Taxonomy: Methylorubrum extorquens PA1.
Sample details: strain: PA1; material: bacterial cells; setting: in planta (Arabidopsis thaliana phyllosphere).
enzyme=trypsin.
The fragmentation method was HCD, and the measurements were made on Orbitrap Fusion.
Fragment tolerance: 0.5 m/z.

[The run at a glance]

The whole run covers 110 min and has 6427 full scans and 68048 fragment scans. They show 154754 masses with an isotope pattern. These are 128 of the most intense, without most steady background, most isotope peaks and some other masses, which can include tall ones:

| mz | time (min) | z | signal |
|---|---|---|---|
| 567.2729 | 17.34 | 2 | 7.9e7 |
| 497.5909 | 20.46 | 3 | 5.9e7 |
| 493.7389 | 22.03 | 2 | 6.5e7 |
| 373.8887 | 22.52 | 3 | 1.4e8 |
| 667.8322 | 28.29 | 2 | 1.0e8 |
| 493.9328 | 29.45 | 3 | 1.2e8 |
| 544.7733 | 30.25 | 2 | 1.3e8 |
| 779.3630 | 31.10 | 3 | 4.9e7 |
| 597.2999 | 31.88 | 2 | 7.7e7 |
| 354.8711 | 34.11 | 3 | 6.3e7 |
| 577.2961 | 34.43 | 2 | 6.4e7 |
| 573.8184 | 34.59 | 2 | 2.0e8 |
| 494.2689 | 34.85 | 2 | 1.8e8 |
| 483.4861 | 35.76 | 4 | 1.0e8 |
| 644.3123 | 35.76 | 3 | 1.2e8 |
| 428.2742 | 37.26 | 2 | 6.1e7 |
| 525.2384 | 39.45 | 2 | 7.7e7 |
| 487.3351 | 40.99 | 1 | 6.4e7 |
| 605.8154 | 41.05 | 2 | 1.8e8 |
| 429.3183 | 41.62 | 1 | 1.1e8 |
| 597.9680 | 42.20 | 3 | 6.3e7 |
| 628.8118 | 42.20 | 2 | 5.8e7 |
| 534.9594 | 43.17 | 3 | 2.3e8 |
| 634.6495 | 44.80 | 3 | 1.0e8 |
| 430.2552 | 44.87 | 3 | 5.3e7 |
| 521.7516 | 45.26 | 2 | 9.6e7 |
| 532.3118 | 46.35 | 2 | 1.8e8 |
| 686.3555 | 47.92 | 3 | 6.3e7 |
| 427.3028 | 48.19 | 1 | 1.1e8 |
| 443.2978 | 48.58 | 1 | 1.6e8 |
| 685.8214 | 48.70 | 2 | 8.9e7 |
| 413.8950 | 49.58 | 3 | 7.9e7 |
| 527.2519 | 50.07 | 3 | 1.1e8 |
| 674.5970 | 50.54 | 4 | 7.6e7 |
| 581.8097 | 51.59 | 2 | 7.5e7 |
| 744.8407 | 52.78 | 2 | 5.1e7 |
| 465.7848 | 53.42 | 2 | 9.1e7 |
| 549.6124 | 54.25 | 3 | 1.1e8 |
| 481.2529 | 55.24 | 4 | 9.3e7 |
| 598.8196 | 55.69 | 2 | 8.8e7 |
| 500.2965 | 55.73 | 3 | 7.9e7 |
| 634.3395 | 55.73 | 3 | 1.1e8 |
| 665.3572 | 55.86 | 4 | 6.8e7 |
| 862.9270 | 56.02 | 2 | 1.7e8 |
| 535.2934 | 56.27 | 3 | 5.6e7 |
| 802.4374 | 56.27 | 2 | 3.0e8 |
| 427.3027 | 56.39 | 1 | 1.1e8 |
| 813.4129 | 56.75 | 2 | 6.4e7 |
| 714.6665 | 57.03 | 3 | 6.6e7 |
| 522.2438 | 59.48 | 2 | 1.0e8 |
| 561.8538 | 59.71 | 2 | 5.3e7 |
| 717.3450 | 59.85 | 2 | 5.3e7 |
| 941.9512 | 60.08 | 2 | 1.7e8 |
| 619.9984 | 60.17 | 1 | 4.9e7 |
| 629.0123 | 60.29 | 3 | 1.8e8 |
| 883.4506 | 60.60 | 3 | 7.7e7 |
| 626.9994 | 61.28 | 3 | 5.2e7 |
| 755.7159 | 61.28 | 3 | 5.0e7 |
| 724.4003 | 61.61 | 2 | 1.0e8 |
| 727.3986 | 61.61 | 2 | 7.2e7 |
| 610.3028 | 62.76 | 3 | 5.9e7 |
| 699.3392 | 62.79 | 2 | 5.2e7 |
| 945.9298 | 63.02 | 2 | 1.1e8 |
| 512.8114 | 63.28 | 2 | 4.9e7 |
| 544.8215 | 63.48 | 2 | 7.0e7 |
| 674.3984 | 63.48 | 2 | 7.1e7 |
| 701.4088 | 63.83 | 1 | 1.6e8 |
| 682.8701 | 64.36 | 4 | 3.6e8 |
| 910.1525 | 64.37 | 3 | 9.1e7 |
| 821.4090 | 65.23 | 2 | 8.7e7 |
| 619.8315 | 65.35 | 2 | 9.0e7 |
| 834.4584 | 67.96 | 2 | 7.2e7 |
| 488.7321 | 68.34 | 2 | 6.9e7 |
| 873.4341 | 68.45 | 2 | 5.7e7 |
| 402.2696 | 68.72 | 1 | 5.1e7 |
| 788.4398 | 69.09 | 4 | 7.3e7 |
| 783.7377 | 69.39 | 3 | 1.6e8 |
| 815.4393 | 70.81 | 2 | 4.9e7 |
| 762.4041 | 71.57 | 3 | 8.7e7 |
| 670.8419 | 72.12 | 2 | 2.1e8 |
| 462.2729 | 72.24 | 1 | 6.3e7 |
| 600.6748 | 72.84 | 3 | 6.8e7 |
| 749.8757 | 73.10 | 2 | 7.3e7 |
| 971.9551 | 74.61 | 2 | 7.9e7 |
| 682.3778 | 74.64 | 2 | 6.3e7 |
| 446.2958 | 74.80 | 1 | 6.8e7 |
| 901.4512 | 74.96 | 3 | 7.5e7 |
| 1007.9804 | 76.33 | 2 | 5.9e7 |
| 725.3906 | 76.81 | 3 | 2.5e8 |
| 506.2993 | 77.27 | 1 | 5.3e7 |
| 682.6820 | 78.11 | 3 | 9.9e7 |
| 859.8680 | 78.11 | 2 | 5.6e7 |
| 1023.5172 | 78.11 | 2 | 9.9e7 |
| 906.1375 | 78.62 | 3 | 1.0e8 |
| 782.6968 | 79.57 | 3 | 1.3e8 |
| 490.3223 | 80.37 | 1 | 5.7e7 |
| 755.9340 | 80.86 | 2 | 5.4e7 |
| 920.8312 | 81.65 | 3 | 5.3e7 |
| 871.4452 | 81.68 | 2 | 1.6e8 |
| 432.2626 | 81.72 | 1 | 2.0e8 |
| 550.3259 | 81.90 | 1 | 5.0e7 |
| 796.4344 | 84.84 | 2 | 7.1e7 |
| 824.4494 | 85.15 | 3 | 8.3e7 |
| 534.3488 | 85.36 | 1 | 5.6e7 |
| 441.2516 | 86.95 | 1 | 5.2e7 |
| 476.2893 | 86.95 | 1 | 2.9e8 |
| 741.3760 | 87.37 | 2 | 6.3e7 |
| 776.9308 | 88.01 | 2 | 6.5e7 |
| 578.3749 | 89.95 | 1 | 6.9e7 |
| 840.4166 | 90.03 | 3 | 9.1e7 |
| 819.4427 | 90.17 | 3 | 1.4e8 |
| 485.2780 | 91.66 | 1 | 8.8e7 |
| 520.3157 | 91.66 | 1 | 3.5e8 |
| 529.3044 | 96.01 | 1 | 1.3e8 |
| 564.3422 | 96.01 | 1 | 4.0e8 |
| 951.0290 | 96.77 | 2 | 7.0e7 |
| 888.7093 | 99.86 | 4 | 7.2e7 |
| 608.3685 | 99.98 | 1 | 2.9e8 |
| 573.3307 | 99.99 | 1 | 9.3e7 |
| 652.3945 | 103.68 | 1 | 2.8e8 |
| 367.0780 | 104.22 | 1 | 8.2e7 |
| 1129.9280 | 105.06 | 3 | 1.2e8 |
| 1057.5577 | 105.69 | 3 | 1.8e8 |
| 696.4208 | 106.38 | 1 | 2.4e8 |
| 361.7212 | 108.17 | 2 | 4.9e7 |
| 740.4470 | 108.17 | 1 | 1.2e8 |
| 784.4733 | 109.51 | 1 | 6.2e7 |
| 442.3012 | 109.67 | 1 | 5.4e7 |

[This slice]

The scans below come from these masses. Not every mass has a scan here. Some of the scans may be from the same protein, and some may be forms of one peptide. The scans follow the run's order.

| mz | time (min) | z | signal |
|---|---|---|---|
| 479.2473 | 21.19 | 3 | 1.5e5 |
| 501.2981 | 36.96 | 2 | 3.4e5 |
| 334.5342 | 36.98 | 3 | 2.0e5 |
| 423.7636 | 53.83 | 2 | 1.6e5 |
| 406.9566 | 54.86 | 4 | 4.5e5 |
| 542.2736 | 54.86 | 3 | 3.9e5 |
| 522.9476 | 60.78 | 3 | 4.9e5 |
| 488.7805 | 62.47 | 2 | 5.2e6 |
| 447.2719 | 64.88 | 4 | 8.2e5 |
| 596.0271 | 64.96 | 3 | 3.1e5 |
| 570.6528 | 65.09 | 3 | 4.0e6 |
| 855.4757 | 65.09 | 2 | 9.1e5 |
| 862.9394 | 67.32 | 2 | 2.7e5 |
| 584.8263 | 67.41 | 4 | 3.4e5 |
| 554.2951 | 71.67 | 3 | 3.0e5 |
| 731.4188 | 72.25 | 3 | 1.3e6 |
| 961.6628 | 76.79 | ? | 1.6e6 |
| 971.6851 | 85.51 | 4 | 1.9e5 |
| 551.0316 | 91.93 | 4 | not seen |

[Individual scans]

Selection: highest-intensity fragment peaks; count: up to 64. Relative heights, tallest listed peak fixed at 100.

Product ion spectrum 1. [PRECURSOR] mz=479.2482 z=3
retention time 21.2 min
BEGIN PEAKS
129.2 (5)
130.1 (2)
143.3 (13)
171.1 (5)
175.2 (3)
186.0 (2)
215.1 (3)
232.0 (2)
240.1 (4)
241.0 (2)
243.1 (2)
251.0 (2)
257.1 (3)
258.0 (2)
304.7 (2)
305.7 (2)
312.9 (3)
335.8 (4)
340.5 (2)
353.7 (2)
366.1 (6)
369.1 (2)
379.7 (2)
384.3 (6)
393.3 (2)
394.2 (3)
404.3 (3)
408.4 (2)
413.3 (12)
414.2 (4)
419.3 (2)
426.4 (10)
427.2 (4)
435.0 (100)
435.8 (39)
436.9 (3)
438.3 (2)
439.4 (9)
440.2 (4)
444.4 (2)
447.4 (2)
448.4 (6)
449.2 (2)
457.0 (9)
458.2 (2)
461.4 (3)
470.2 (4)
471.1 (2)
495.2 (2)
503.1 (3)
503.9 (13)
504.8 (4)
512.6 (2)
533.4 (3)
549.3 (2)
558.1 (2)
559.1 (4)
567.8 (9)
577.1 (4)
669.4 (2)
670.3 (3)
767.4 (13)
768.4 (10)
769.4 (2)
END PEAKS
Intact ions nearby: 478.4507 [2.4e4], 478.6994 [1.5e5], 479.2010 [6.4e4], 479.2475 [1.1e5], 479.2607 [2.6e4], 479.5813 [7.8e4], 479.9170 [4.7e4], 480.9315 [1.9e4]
Interpretation: GLIEQQPHESAAR
P(correct): 99%
Protein: Monovalent cation:proton antiporter-2 (CPA2) family protein (KEC54_14630, A0AAX3W9E8, Methylorubrum extorquens)
Fragment assignments: 143.3 [a2] | 767.4 [y7] | 413.3 [b4] | 567.8 [y10-18(2+)] | 439.4 [y8-18(2+)] | 448.4 [y8(2+)] | 171.1 [b2] | 414.2 [b4 13C] | 175.2 [y1] | 533.4 [y5] | 670.3 [y6] | 404.3 [y4] | 669.4 [b6]

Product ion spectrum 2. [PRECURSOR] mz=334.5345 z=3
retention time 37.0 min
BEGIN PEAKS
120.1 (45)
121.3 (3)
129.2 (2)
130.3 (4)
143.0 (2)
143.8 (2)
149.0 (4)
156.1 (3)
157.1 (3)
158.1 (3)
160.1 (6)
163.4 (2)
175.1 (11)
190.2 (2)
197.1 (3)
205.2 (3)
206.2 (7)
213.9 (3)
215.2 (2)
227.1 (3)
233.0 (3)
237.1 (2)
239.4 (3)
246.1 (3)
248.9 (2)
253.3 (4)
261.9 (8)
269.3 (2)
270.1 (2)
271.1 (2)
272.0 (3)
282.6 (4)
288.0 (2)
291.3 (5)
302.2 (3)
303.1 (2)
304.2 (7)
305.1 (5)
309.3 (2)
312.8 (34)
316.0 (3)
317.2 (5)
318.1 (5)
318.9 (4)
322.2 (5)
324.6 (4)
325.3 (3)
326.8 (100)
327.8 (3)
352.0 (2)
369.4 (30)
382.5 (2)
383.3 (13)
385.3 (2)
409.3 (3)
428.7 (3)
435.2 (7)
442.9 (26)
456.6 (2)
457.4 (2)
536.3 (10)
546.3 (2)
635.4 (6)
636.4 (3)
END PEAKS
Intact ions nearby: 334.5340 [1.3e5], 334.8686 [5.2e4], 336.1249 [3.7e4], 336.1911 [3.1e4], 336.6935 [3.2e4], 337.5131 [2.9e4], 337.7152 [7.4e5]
Interpretation: LRRPELFA
P(correct): 99%
Protein: GDP-mannose pyrophosphatase (BK022_18115, A0A1S1P303, Methylorubrum extorquens)
Fragment assignments: 326.8 [b5(2+)] | 120.1 [imm. F] | 383.3 [b6(2+)] | 175.1 [b4(3+)] | 237.1 [y2] | 270.1 [b2]

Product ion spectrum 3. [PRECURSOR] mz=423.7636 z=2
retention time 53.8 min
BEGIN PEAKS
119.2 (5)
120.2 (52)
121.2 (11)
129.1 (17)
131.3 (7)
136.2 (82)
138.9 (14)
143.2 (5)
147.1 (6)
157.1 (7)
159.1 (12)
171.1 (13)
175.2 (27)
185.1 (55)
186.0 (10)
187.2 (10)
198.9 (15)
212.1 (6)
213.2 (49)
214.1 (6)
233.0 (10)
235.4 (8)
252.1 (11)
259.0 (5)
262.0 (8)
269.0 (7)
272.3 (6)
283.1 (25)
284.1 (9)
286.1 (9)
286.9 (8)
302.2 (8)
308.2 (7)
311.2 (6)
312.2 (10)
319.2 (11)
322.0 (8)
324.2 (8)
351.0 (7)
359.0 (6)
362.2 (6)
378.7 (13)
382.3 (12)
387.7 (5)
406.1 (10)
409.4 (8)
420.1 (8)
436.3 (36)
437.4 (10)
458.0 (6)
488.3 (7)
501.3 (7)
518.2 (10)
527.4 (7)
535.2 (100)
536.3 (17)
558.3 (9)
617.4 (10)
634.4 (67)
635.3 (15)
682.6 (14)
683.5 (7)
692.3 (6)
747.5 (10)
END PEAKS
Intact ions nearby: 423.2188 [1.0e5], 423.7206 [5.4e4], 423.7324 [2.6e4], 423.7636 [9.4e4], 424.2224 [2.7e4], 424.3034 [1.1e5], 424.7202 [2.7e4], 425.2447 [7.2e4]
Interpretation: VLVVGFGR
P(correct): 99%
Protein: Monovalent cation:proton antiporter-2 (CPA2) family protein (KEC54_14630, A0AAX3W9E8, Methylorubrum extorquens)
Fragment assignments: 535.2 [y5] | 634.4 [y6] | 185.1 [a2] | 120.2 [imm. F] | 213.2 [b2] | 436.3 [y4] | 175.2 [y1] | 536.3 [y5 13C] | 635.3 [y6 13C] | 437.4 [y4 13C] | 747.5 [y7] | 312.2 [b3] | 157.1 [y1-18] | 362.2 [y3-17]

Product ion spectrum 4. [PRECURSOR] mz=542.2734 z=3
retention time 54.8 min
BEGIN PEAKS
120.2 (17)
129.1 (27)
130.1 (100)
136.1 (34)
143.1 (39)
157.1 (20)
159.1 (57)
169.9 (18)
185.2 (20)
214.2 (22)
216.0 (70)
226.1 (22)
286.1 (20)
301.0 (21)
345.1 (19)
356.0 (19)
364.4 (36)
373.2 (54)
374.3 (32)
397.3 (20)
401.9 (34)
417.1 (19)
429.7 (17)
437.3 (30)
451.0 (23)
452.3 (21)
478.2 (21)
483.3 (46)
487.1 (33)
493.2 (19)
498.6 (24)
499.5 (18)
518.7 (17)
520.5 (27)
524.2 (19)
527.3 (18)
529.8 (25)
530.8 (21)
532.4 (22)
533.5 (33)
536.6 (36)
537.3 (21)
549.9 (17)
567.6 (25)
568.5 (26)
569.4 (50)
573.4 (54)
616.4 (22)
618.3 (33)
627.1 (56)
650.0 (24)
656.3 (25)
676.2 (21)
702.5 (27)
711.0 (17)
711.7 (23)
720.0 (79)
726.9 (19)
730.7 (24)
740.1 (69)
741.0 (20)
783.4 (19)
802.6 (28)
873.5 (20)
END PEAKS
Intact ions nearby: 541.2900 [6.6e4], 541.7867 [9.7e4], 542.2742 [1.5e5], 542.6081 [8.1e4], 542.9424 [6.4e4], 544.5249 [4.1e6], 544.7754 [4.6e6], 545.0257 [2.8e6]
Interpretation: WWDERGPMAVLHK
P(correct): 90%
Protein: Ubiquinone biosynthesis O-methyltransferase (ubiG, A0A2N9AWW0, Methylorubrum extorquens)
Fragment assignments: 720.0 [y12(2+)] | 740.1 [b12(2+)] | 159.1 [imm. W] | 627.1 [y11(2+)] | 373.2 [b2] | 569.4 [y10(2+)] | 536.6 [prec-18(3+)] | 129.1 [y1-18] | 529.8 [b8(2+)] | 397.3 [y3] | 345.1 [a2]

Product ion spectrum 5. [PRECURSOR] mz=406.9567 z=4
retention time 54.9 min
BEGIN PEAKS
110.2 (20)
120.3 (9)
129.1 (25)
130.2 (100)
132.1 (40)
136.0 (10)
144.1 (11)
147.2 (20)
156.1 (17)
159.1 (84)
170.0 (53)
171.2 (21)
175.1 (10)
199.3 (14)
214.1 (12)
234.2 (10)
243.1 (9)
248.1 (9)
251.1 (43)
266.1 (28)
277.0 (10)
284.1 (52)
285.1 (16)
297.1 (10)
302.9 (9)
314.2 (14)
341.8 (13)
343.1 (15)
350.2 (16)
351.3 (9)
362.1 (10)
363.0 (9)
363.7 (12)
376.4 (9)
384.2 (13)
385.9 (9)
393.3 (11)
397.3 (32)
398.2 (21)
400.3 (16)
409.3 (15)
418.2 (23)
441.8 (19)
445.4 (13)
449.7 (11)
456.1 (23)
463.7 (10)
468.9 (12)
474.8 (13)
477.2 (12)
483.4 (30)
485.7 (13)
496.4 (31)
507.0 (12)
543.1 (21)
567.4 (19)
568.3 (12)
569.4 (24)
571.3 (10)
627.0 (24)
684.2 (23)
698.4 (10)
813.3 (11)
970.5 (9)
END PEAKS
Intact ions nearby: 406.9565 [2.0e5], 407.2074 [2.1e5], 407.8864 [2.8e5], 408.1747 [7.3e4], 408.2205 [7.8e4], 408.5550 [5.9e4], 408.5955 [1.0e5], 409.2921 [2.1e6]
The same neutral mass as scan 4, at another charge and at about the same time. Shared peaks include scan 4's y3, y10(2+) and y11(2+).
Interpretation: WWDERGPMAVLHK
P(correct): 99%
Protein: Ubiquinone biosynthesis O-methyltransferase (ubiG, A0A2N9AWW0, Methylorubrum extorquens)
Fragment assignments: 159.1 [imm. W] | 284.1 [y2 or y5(2+)] | 397.3 [y3] | 496.4 [y4] | 627.0 [y11(2+)] | 569.4 [y10(2+)] | 147.2 [y1] | 110.2 [imm. H] | 567.4 [y5] | 199.3 [y3(2+)] | 698.4 [y6]

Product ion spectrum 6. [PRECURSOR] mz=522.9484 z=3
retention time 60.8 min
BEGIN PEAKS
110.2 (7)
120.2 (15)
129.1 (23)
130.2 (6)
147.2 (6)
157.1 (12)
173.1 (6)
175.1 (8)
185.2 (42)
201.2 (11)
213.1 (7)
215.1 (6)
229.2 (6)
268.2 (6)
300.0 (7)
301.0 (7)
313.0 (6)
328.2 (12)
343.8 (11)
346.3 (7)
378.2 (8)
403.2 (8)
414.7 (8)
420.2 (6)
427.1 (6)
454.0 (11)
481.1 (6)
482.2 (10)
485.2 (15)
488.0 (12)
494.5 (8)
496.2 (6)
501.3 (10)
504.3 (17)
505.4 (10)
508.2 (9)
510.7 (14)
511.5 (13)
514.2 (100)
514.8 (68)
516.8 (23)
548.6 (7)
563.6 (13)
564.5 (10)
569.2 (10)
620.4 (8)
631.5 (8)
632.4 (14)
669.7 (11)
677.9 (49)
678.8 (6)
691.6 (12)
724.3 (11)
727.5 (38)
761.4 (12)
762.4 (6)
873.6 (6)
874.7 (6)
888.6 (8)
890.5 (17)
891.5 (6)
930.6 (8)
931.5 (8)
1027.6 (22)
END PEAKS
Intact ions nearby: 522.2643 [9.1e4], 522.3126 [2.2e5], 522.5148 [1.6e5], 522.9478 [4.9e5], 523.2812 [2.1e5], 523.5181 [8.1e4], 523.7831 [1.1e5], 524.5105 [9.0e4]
Interpretation: IVDIVHEEFPNVR
P(correct): 99%
Protein: Monovalent cation:proton antiporter-2 (CPA2) family protein (KEC54_14630, A0AAX3W9E8, Methylorubrum extorquens)
Fragment assignments: 514.2 [y8(2+)] | 677.9 [y11(2+)] | 185.2 [a2] | 727.5 [y12(2+)] | 1027.6 [y8] | 890.5 [y7] | 120.2 [imm. F] | 632.4 [y5] | 761.4 [y6] | 328.2 [b3] | 175.1 [y1] | 620.4 [y10(2+)] | 213.1 [b2] | 110.2 [imm. H] | 891.5 [y7 13C] | 762.4 [y6 13C]

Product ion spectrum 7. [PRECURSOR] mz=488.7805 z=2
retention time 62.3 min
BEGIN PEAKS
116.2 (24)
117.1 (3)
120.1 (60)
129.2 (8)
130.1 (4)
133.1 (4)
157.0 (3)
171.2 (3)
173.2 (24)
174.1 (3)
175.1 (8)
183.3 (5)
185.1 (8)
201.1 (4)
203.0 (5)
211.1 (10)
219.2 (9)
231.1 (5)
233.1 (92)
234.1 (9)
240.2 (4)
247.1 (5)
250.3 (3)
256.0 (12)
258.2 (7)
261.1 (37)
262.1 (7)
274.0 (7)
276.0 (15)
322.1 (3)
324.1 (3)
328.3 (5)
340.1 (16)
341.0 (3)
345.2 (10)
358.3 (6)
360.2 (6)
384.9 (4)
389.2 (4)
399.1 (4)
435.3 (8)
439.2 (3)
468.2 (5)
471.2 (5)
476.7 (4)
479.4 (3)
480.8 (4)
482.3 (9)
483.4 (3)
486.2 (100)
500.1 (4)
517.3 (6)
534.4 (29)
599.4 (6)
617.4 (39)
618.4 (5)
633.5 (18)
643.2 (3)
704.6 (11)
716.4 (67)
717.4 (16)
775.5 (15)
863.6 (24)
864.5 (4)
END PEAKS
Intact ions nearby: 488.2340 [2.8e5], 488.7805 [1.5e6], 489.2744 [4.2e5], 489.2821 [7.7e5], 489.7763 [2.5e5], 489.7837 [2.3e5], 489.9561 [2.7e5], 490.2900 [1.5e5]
Interpretation: IFVMPLEK
P(correct): 99%
Protein: Nitrogen regulatory protein P-II (glnK, A0A1S1P2Q9, Methylorubrum extorquens)
Fragment assignments: 486.2 [y4] | 233.1 [a2] | 716.4 [y6] | 120.1 [imm. F] | 617.4 [y5] | 261.1 [b2] | 863.6 [y7] | 717.4 [y6 13C] | 276.0 [y2] | 129.2 [y1-18] | 258.2 [y2-18] | 599.4 [y5-18] | 360.2 [b3] | 468.2 [y4-18] | 618.4 [y5 13C] | 864.5 [y7 13C] | 389.2 [y3]

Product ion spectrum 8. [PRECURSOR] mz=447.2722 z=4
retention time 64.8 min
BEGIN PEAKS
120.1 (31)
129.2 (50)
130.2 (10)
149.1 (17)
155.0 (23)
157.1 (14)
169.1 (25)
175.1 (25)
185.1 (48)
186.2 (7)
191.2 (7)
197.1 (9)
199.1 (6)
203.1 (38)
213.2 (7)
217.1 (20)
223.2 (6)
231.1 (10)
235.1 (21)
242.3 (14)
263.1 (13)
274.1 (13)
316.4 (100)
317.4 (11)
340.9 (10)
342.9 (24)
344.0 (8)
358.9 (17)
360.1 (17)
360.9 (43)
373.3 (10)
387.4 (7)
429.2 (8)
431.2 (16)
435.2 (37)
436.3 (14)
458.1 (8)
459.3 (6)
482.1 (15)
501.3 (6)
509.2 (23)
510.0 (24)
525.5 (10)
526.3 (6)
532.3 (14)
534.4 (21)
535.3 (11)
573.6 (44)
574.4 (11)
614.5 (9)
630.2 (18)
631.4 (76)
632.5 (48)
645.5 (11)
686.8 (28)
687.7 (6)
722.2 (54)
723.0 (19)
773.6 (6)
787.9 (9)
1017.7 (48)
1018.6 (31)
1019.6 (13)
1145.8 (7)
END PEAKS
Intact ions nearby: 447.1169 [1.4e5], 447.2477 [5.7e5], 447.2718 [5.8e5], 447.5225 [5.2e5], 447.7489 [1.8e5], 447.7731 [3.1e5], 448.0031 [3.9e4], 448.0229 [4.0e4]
Interpretation: IVMAIIKPFKLEEVR
P(correct): 99%
Protein: Nitrogen regulatory protein P-II (glnK, A0A1S1P2Q9, Methylorubrum extorquens)
Fragment assignments: 316.4 [a3] | 722.2 [y12(2+)] | 1017.7 [y8] | 185.1 [a2] | 573.6 [y9(2+)] | 120.1 [imm. F] | 1018.6 [y8 13C] | 686.8 [y11(2+)] | 175.1 [y1] | 509.2 [y8(2+)] | 630.2 [y10(2+)] | 532.3 [y4] | 157.1 [y1-18] | 274.1 [y2] | 645.5 [y5] | 525.5 [y13(3+)] | 787.9 [y13(2+)] | 458.1 [y11(3+)] | 213.2 [b2] | 1145.8 [y9] | 773.6 [y6]

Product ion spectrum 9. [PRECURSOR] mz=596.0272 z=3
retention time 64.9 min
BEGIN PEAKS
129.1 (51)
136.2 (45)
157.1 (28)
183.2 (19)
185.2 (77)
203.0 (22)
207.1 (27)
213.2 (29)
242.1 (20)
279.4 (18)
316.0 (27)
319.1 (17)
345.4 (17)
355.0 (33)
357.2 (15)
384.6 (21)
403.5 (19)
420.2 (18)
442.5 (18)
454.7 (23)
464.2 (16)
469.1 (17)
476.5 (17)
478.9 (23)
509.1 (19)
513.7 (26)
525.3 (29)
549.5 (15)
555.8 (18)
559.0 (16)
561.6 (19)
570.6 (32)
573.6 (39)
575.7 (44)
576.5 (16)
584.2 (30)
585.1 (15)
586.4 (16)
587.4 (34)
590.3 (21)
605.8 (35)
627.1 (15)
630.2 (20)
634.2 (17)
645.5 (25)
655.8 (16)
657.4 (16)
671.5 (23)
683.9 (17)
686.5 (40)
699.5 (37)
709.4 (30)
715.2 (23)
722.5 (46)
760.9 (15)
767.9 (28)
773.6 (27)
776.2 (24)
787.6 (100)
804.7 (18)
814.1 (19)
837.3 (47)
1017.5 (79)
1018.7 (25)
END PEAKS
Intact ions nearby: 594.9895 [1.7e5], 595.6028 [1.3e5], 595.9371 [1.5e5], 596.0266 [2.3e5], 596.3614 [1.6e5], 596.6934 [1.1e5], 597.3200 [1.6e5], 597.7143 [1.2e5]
Same neutral mass as scan 8, in a different charge state and at about the same time. Shared peaks include that scan's b2, y5, y6, y8, y9(2+), y10(2+), y11(2+) and y13(2+).
Interpretation: IVMAIIKPFKLEEVR
P(correct): 99%
Protein: Nitrogen regulatory protein P-II (glnK, A0A1S1P2Q9, Methylorubrum extorquens)
Fragment assignments: 787.6 [y13(2+)] | 1017.5 [y8] | 185.2 [a2] | 837.3 [y14(2+)] | 686.5 [y11(2+)] | 573.6 [y9(2+)] | 213.2 [b2] | 157.1 [y1-18] | 773.6 [y6] | 645.5 [y5] | 1018.7 [y8 13C] | 590.3 [prec-18(3+)] | 630.2 [y10(2+)]

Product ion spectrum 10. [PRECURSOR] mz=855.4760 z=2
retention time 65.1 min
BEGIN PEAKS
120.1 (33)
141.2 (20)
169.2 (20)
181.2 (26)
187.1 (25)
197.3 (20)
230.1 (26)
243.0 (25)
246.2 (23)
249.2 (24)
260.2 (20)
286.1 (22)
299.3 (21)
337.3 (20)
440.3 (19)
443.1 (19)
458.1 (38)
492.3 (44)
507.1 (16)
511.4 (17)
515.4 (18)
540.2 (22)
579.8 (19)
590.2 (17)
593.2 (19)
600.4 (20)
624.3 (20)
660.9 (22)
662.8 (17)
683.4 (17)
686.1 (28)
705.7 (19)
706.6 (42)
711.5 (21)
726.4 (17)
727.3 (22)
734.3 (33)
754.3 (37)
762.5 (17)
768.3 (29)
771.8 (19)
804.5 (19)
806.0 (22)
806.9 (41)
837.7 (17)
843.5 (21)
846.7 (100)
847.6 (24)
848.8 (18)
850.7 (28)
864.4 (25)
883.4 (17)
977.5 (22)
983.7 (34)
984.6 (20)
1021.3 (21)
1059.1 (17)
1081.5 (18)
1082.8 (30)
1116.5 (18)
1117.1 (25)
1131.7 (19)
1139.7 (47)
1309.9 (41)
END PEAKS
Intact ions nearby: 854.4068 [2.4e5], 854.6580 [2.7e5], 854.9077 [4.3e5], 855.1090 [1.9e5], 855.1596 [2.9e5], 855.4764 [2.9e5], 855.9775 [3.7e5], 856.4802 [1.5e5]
Interpretation: DALTGIGVHGLTVTEVK
P(correct): 99%
Protein: Nitrogen regulatory protein P-II (glnK, A0A1S1P2Q9, Methylorubrum extorquens)
Fragment assignments: 1139.7 [y11] | 492.3 [y9(2+)] | 1309.9 [y13] | 458.1 [b5] | 983.7 [y9] | 1082.8 [y10] | 864.4 [b9] | 187.1 [b2] | 246.2 [y2] | 727.3 [b8] | 984.6 [y9 13C] | 169.2 [b2-18] | 600.4 [a7] | 440.3 [b5-18] | 762.5 [y15(2+)]

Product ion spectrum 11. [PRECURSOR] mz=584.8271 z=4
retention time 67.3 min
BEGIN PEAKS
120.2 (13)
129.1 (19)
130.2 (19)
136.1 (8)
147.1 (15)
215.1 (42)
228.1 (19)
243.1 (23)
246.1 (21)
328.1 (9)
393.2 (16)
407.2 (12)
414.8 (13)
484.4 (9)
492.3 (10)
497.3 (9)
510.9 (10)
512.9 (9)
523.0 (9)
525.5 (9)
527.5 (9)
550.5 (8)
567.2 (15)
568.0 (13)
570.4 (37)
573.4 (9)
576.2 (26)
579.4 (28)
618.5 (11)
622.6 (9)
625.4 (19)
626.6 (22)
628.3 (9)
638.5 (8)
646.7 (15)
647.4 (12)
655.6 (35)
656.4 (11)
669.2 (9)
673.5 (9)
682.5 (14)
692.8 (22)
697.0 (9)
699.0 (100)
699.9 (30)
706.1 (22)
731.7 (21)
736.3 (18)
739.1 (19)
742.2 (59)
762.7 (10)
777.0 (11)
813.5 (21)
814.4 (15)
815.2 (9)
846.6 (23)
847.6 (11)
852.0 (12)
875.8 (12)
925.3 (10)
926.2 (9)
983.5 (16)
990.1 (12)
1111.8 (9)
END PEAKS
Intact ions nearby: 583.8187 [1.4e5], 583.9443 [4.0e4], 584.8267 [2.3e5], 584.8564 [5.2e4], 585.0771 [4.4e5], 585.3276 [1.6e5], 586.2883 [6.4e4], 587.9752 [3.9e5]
Compared with scan 10, the neutral mass is about 626.34 Da heavier. Recurring here: scan 10's y2, y9 and y15(2+). Moved by the same mass: that scan's b2 to 813.5 (b7 here).
Interpretation: LEEVRDALTGIGVHGLTVTEVK
P(correct): 98%
Protein: Nitrogen regulatory protein P-II (glnK, A0A1S1P2Q9, Methylorubrum extorquens)
Fragment assignments: 699.0 [y20(3+)] | 742.2 [y21(3+) or b6] | 215.1 [a2] | 570.4 [y11(2+)] | 655.6 [y13(2+)] | 846.6 [y8] | 243.1 [b2] | 706.1 [y14(2+)] | 246.1 [y2] | 813.5 [b7] | 228.1 [y2-18] | 129.1 [y1-18] | 983.5 [y9] | 147.1 [y1] | 847.6 [y8 13C] | 762.7 [y15(2+)]

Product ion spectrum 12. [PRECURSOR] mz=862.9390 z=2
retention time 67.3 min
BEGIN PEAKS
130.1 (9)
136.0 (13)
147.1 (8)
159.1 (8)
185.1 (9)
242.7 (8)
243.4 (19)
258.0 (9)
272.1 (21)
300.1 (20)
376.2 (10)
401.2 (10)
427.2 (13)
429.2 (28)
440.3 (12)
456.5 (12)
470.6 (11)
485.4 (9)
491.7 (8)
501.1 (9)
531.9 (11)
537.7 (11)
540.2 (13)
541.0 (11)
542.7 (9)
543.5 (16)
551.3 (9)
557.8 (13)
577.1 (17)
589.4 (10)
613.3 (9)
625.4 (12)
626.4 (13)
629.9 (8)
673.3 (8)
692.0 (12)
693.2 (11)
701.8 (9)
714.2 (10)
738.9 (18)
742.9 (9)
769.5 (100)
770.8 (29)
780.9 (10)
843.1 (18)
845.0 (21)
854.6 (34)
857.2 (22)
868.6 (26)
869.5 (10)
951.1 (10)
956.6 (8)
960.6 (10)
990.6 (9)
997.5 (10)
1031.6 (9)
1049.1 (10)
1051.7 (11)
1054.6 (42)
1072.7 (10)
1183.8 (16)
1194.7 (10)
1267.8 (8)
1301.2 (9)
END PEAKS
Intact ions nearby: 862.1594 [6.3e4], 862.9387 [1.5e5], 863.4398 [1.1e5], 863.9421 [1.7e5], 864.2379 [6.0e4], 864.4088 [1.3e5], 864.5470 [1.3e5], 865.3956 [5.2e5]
Interpretation: GEIELEGEVPESALPR
P(correct): 99%
Protein: Efflux RND transporter periplasmic adaptor subunit (KEC54_22110, A0AAX3WEE2, Methylorubrum extorquens)
Fragment assignments: 769.5 [y7] | 1054.6 [y10] | 429.2 [b4] | 868.6 [y8] | 272.1 [y2 or a3] | 300.1 [b3] | 1183.8 [y11] | 543.5 [y5] | 456.5 [y4] | 401.2 [a4] | 869.5 [y8 13C] | 997.5 [y9] | 956.6 [b9] | 159.1 [a2]

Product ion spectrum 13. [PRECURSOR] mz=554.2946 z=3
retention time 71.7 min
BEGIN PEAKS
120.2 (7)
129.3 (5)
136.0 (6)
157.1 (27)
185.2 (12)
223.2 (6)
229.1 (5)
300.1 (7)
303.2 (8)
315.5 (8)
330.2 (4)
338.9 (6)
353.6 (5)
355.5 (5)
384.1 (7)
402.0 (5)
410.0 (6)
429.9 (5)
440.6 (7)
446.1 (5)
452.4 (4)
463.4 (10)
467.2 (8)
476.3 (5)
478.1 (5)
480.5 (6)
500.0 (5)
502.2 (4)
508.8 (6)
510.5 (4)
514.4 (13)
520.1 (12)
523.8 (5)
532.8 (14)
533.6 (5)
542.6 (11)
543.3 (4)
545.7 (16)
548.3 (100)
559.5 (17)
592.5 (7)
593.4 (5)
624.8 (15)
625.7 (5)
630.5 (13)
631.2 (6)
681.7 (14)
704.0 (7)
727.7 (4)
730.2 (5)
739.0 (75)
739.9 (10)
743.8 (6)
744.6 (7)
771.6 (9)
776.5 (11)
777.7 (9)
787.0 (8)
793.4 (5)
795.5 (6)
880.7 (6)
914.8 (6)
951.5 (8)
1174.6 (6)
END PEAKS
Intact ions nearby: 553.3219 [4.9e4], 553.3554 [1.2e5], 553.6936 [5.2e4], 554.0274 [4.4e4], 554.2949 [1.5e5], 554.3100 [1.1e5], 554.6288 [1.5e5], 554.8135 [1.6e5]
Interpretation: ALDLMTIRDSLEQR
P(correct): 99%
Protein: Lysozyme inhibitor LprI-like N-terminal domain-containing protein (BK022_16395, A0A1S1P3F2, Methylorubrum extorquens)
Fragment assignments: 548.3 [prec-18(3+)] | 739.0 [y12(2+)] | 157.1 [a2 or y1-18] | 559.5 [y9(2+)] | 624.8 [y10(2+)] | 681.7 [y11(2+)] | 185.2 [b2] | 303.2 [y2] | 300.1 [b3] | 795.5 [y13(2+)] | 508.8 [y8(2+)] | 743.8 [b13(2+)] | 452.4 [y7(2+)]

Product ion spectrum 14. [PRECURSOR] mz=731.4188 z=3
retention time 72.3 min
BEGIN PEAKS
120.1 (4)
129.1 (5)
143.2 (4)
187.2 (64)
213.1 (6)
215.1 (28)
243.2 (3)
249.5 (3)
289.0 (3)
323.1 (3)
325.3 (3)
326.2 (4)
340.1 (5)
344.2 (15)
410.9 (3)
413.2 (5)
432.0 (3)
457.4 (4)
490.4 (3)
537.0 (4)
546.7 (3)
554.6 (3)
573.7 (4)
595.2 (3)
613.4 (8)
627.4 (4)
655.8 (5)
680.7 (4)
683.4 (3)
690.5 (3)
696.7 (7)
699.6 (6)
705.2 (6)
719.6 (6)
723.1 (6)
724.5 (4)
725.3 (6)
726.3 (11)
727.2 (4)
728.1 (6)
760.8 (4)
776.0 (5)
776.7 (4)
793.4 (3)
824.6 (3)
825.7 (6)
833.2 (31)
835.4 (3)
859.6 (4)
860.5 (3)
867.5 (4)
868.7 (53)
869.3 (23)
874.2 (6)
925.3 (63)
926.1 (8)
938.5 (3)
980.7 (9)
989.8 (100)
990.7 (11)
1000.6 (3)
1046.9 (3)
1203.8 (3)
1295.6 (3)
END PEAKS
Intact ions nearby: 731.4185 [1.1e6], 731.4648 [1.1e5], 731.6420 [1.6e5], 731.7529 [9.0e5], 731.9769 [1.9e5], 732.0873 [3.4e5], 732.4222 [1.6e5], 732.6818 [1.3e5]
Interpretation: TLELANVRPAAGSSPDLLIVR
P(correct): 99%
Protein: Ribosome maturation factor RimM (rimM, A9W0G2, Methylorubrum extorquens)
Fragment assignments: 989.8 [y19(2+)] | 187.2 [a2] | 925.3 [y18(2+)] | 868.7 [y17(2+)] | 833.2 [y16(2+)] | 215.1 [b2] | 344.2 [b3] | 726.3 [y14(2+)] | 980.7 [y19-18(2+)] | 613.4 [y5] | 776.0 [y15(2+)] | 326.2 [b3-18]

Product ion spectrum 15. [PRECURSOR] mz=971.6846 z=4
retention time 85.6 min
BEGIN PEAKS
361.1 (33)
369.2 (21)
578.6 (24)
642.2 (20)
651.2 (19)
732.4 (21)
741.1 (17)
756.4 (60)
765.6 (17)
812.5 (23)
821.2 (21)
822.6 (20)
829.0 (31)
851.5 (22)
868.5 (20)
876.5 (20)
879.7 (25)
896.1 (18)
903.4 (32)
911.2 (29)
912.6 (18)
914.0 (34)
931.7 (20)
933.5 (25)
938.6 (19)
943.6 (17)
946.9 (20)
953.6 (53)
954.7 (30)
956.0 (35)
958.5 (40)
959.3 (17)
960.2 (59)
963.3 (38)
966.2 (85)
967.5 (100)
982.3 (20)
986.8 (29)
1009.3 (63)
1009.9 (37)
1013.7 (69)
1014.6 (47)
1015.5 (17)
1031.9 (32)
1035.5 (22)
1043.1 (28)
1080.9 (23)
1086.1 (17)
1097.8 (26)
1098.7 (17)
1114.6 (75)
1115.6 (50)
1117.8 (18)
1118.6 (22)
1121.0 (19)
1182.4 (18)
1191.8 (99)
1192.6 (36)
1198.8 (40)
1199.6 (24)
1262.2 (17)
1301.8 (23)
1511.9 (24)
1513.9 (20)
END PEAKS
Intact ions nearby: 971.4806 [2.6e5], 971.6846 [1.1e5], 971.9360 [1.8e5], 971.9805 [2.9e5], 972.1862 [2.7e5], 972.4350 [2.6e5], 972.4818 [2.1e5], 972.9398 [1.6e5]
Interpretation: VSGPC[Carbamidomethyl]QETPDGSSTVGMMTC[Carbamidomethyl]FDREHTVWDTLLNR
P(correct): 90%
Protein: Lysozyme inhibitor LprI-like N-terminal domain-containing protein (BK022_16395, A0A1S1P3F2, Methylorubrum extorquens)
Fragment assignments: 967.5 [prec-18(4+)] | 1191.8 [y19(2+)] | 1009.3 [y26(3+)] | 1031.9 [y16(2+)] | 911.2 [b18(2+)] | 1043.1 [y27(3+)] | 1097.8 [y17(2+)] | 1199.6 [b32(3+)] | 732.4 [y17(3+)] | 938.6 [y24(3+) or b9-18] | 1117.8 [y9] | 1086.1 [y28(3+)]

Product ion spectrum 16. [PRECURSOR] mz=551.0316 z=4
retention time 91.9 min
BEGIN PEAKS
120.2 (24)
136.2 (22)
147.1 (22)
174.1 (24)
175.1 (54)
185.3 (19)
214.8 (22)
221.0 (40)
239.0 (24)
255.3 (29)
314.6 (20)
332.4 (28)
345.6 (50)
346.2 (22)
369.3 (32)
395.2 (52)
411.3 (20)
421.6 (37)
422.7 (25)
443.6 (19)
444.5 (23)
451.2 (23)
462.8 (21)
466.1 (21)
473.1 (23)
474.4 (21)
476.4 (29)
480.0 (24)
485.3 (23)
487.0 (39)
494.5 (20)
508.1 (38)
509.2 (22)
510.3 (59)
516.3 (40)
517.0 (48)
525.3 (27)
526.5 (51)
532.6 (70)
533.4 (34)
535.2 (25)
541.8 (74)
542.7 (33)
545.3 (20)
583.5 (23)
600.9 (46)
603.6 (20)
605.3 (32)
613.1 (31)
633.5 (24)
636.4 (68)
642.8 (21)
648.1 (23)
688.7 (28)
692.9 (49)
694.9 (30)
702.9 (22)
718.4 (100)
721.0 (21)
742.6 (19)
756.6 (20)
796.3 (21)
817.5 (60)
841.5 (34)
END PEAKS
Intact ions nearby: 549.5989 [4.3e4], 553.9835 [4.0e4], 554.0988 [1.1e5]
Interpretation: GERFDIVLAMEVVEHVSDR
P(correct): 99%
Protein: Ubiquinone biosynthesis O-methyltransferase (ubiG, A0A2N9AWW0, Methylorubrum extorquens)
Fragment assignments: 718.4 [b6] | 636.4 [y11(2+)] | 817.5 [b7] | 175.1 [y1] | 692.9 [y12(2+)] | 600.9 [y10(2+)] | 841.5 [y7] | 605.3 [b5] | 476.4 [y4] | 535.2 [y9(2+)] | 120.2 [imm. F] | 742.6 [y13(2+)]

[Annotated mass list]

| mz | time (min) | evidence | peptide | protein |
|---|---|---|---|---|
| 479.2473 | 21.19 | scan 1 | GLIEQQPHESAAR | Monovalent cation:proton antiporter-2 (CPA2) family protein (A0AAX3W9E8) |
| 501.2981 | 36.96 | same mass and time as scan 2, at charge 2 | LRRPELFA | GDP-mannose pyrophosphatase (A0A1S1P303) |
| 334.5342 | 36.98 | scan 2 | LRRPELFA | GDP-mannose pyrophosphatase (A0A1S1P303) |
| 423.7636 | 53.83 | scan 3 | VLVVGFGR | Monovalent cation:proton antiporter-2 (CPA2) family protein (A0AAX3W9E8) |
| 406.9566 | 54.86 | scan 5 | WWDERGPMAVLHK | ubiG |
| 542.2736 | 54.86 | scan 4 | WWDERGPMAVLHK | ubiG |
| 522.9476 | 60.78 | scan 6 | IVDIVHEEFPNVR | Monovalent cation:proton antiporter-2 (CPA2) family protein (A0AAX3W9E8) |
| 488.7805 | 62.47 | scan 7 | IFVMPLEK | glnK |
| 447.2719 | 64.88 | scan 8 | IVMAIIKPFKLEEVR | glnK |
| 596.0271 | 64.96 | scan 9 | IVMAIIKPFKLEEVR | glnK |
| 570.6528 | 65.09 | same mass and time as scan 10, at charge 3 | DALTGIGVHGLTVTEVK | glnK |
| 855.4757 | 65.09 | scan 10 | DALTGIGVHGLTVTEVK | glnK |
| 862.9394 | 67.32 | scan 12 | GEIELEGEVPESALPR | Efflux RND transporter periplasmic adaptor subunit (A0AAX3WEE2) |
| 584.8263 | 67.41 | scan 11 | LEEVRDALTGIGVHGLTVTEVK | glnK |
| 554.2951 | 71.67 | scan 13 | ALDLMTIRDSLEQR | Lysozyme inhibitor LprI-like N-terminal domain-containing protein (A0A1S1P3F2) |
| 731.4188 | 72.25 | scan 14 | TLELANVRPAAGSSPDLLIVR | rimM |
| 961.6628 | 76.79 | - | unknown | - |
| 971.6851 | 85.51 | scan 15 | VSGPC[Carbamidomethyl]QETPDGSSTVGMMTC[Carbamidomethyl]FDREHTVWDTLLNR | Lysozyme inhibitor LprI-like N-terminal domain-containing protein (A0A1S1P3F2) |
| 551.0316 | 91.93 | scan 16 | GERFDIVLAMEVVEHVSDR | ubiG |

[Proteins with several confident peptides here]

- Scans 1, 3 and 6: 3 peptides of Monovalent cation:proton antiporter-2 (CPA2) family protein (KEC54_14630, A0AAX3W9E8, Methylorubrum extorquens). These scans cover residues 414-421, 492-504 and 609-621 of its 632 residues.
- Scans 4, 5 and 16: 2 peptides of Ubiquinone biosynthesis O-methyltransferase (ubiG, A0A2N9AWW0, Methylorubrum extorquens). These scans cover residues 21-33 and 124-142 of its 245 residues.
- Scans 7, 8, 9, 10 and 11: 4 peptides of Nitrogen regulatory protein P-II (glnK, A0A1S1P2Q9, Methylorubrum extorquens). These scans cover residues 3-34 and 91-98 of its 112 residues.
- Scans 13 and 15: 2 peptides of Lysozyme inhibitor LprI-like N-terminal domain-containing protein (BK022_16395, A0A1S1P3F2, Methylorubrum extorquens). These scans cover residues 57-90 and 151-164 of its 164 residues.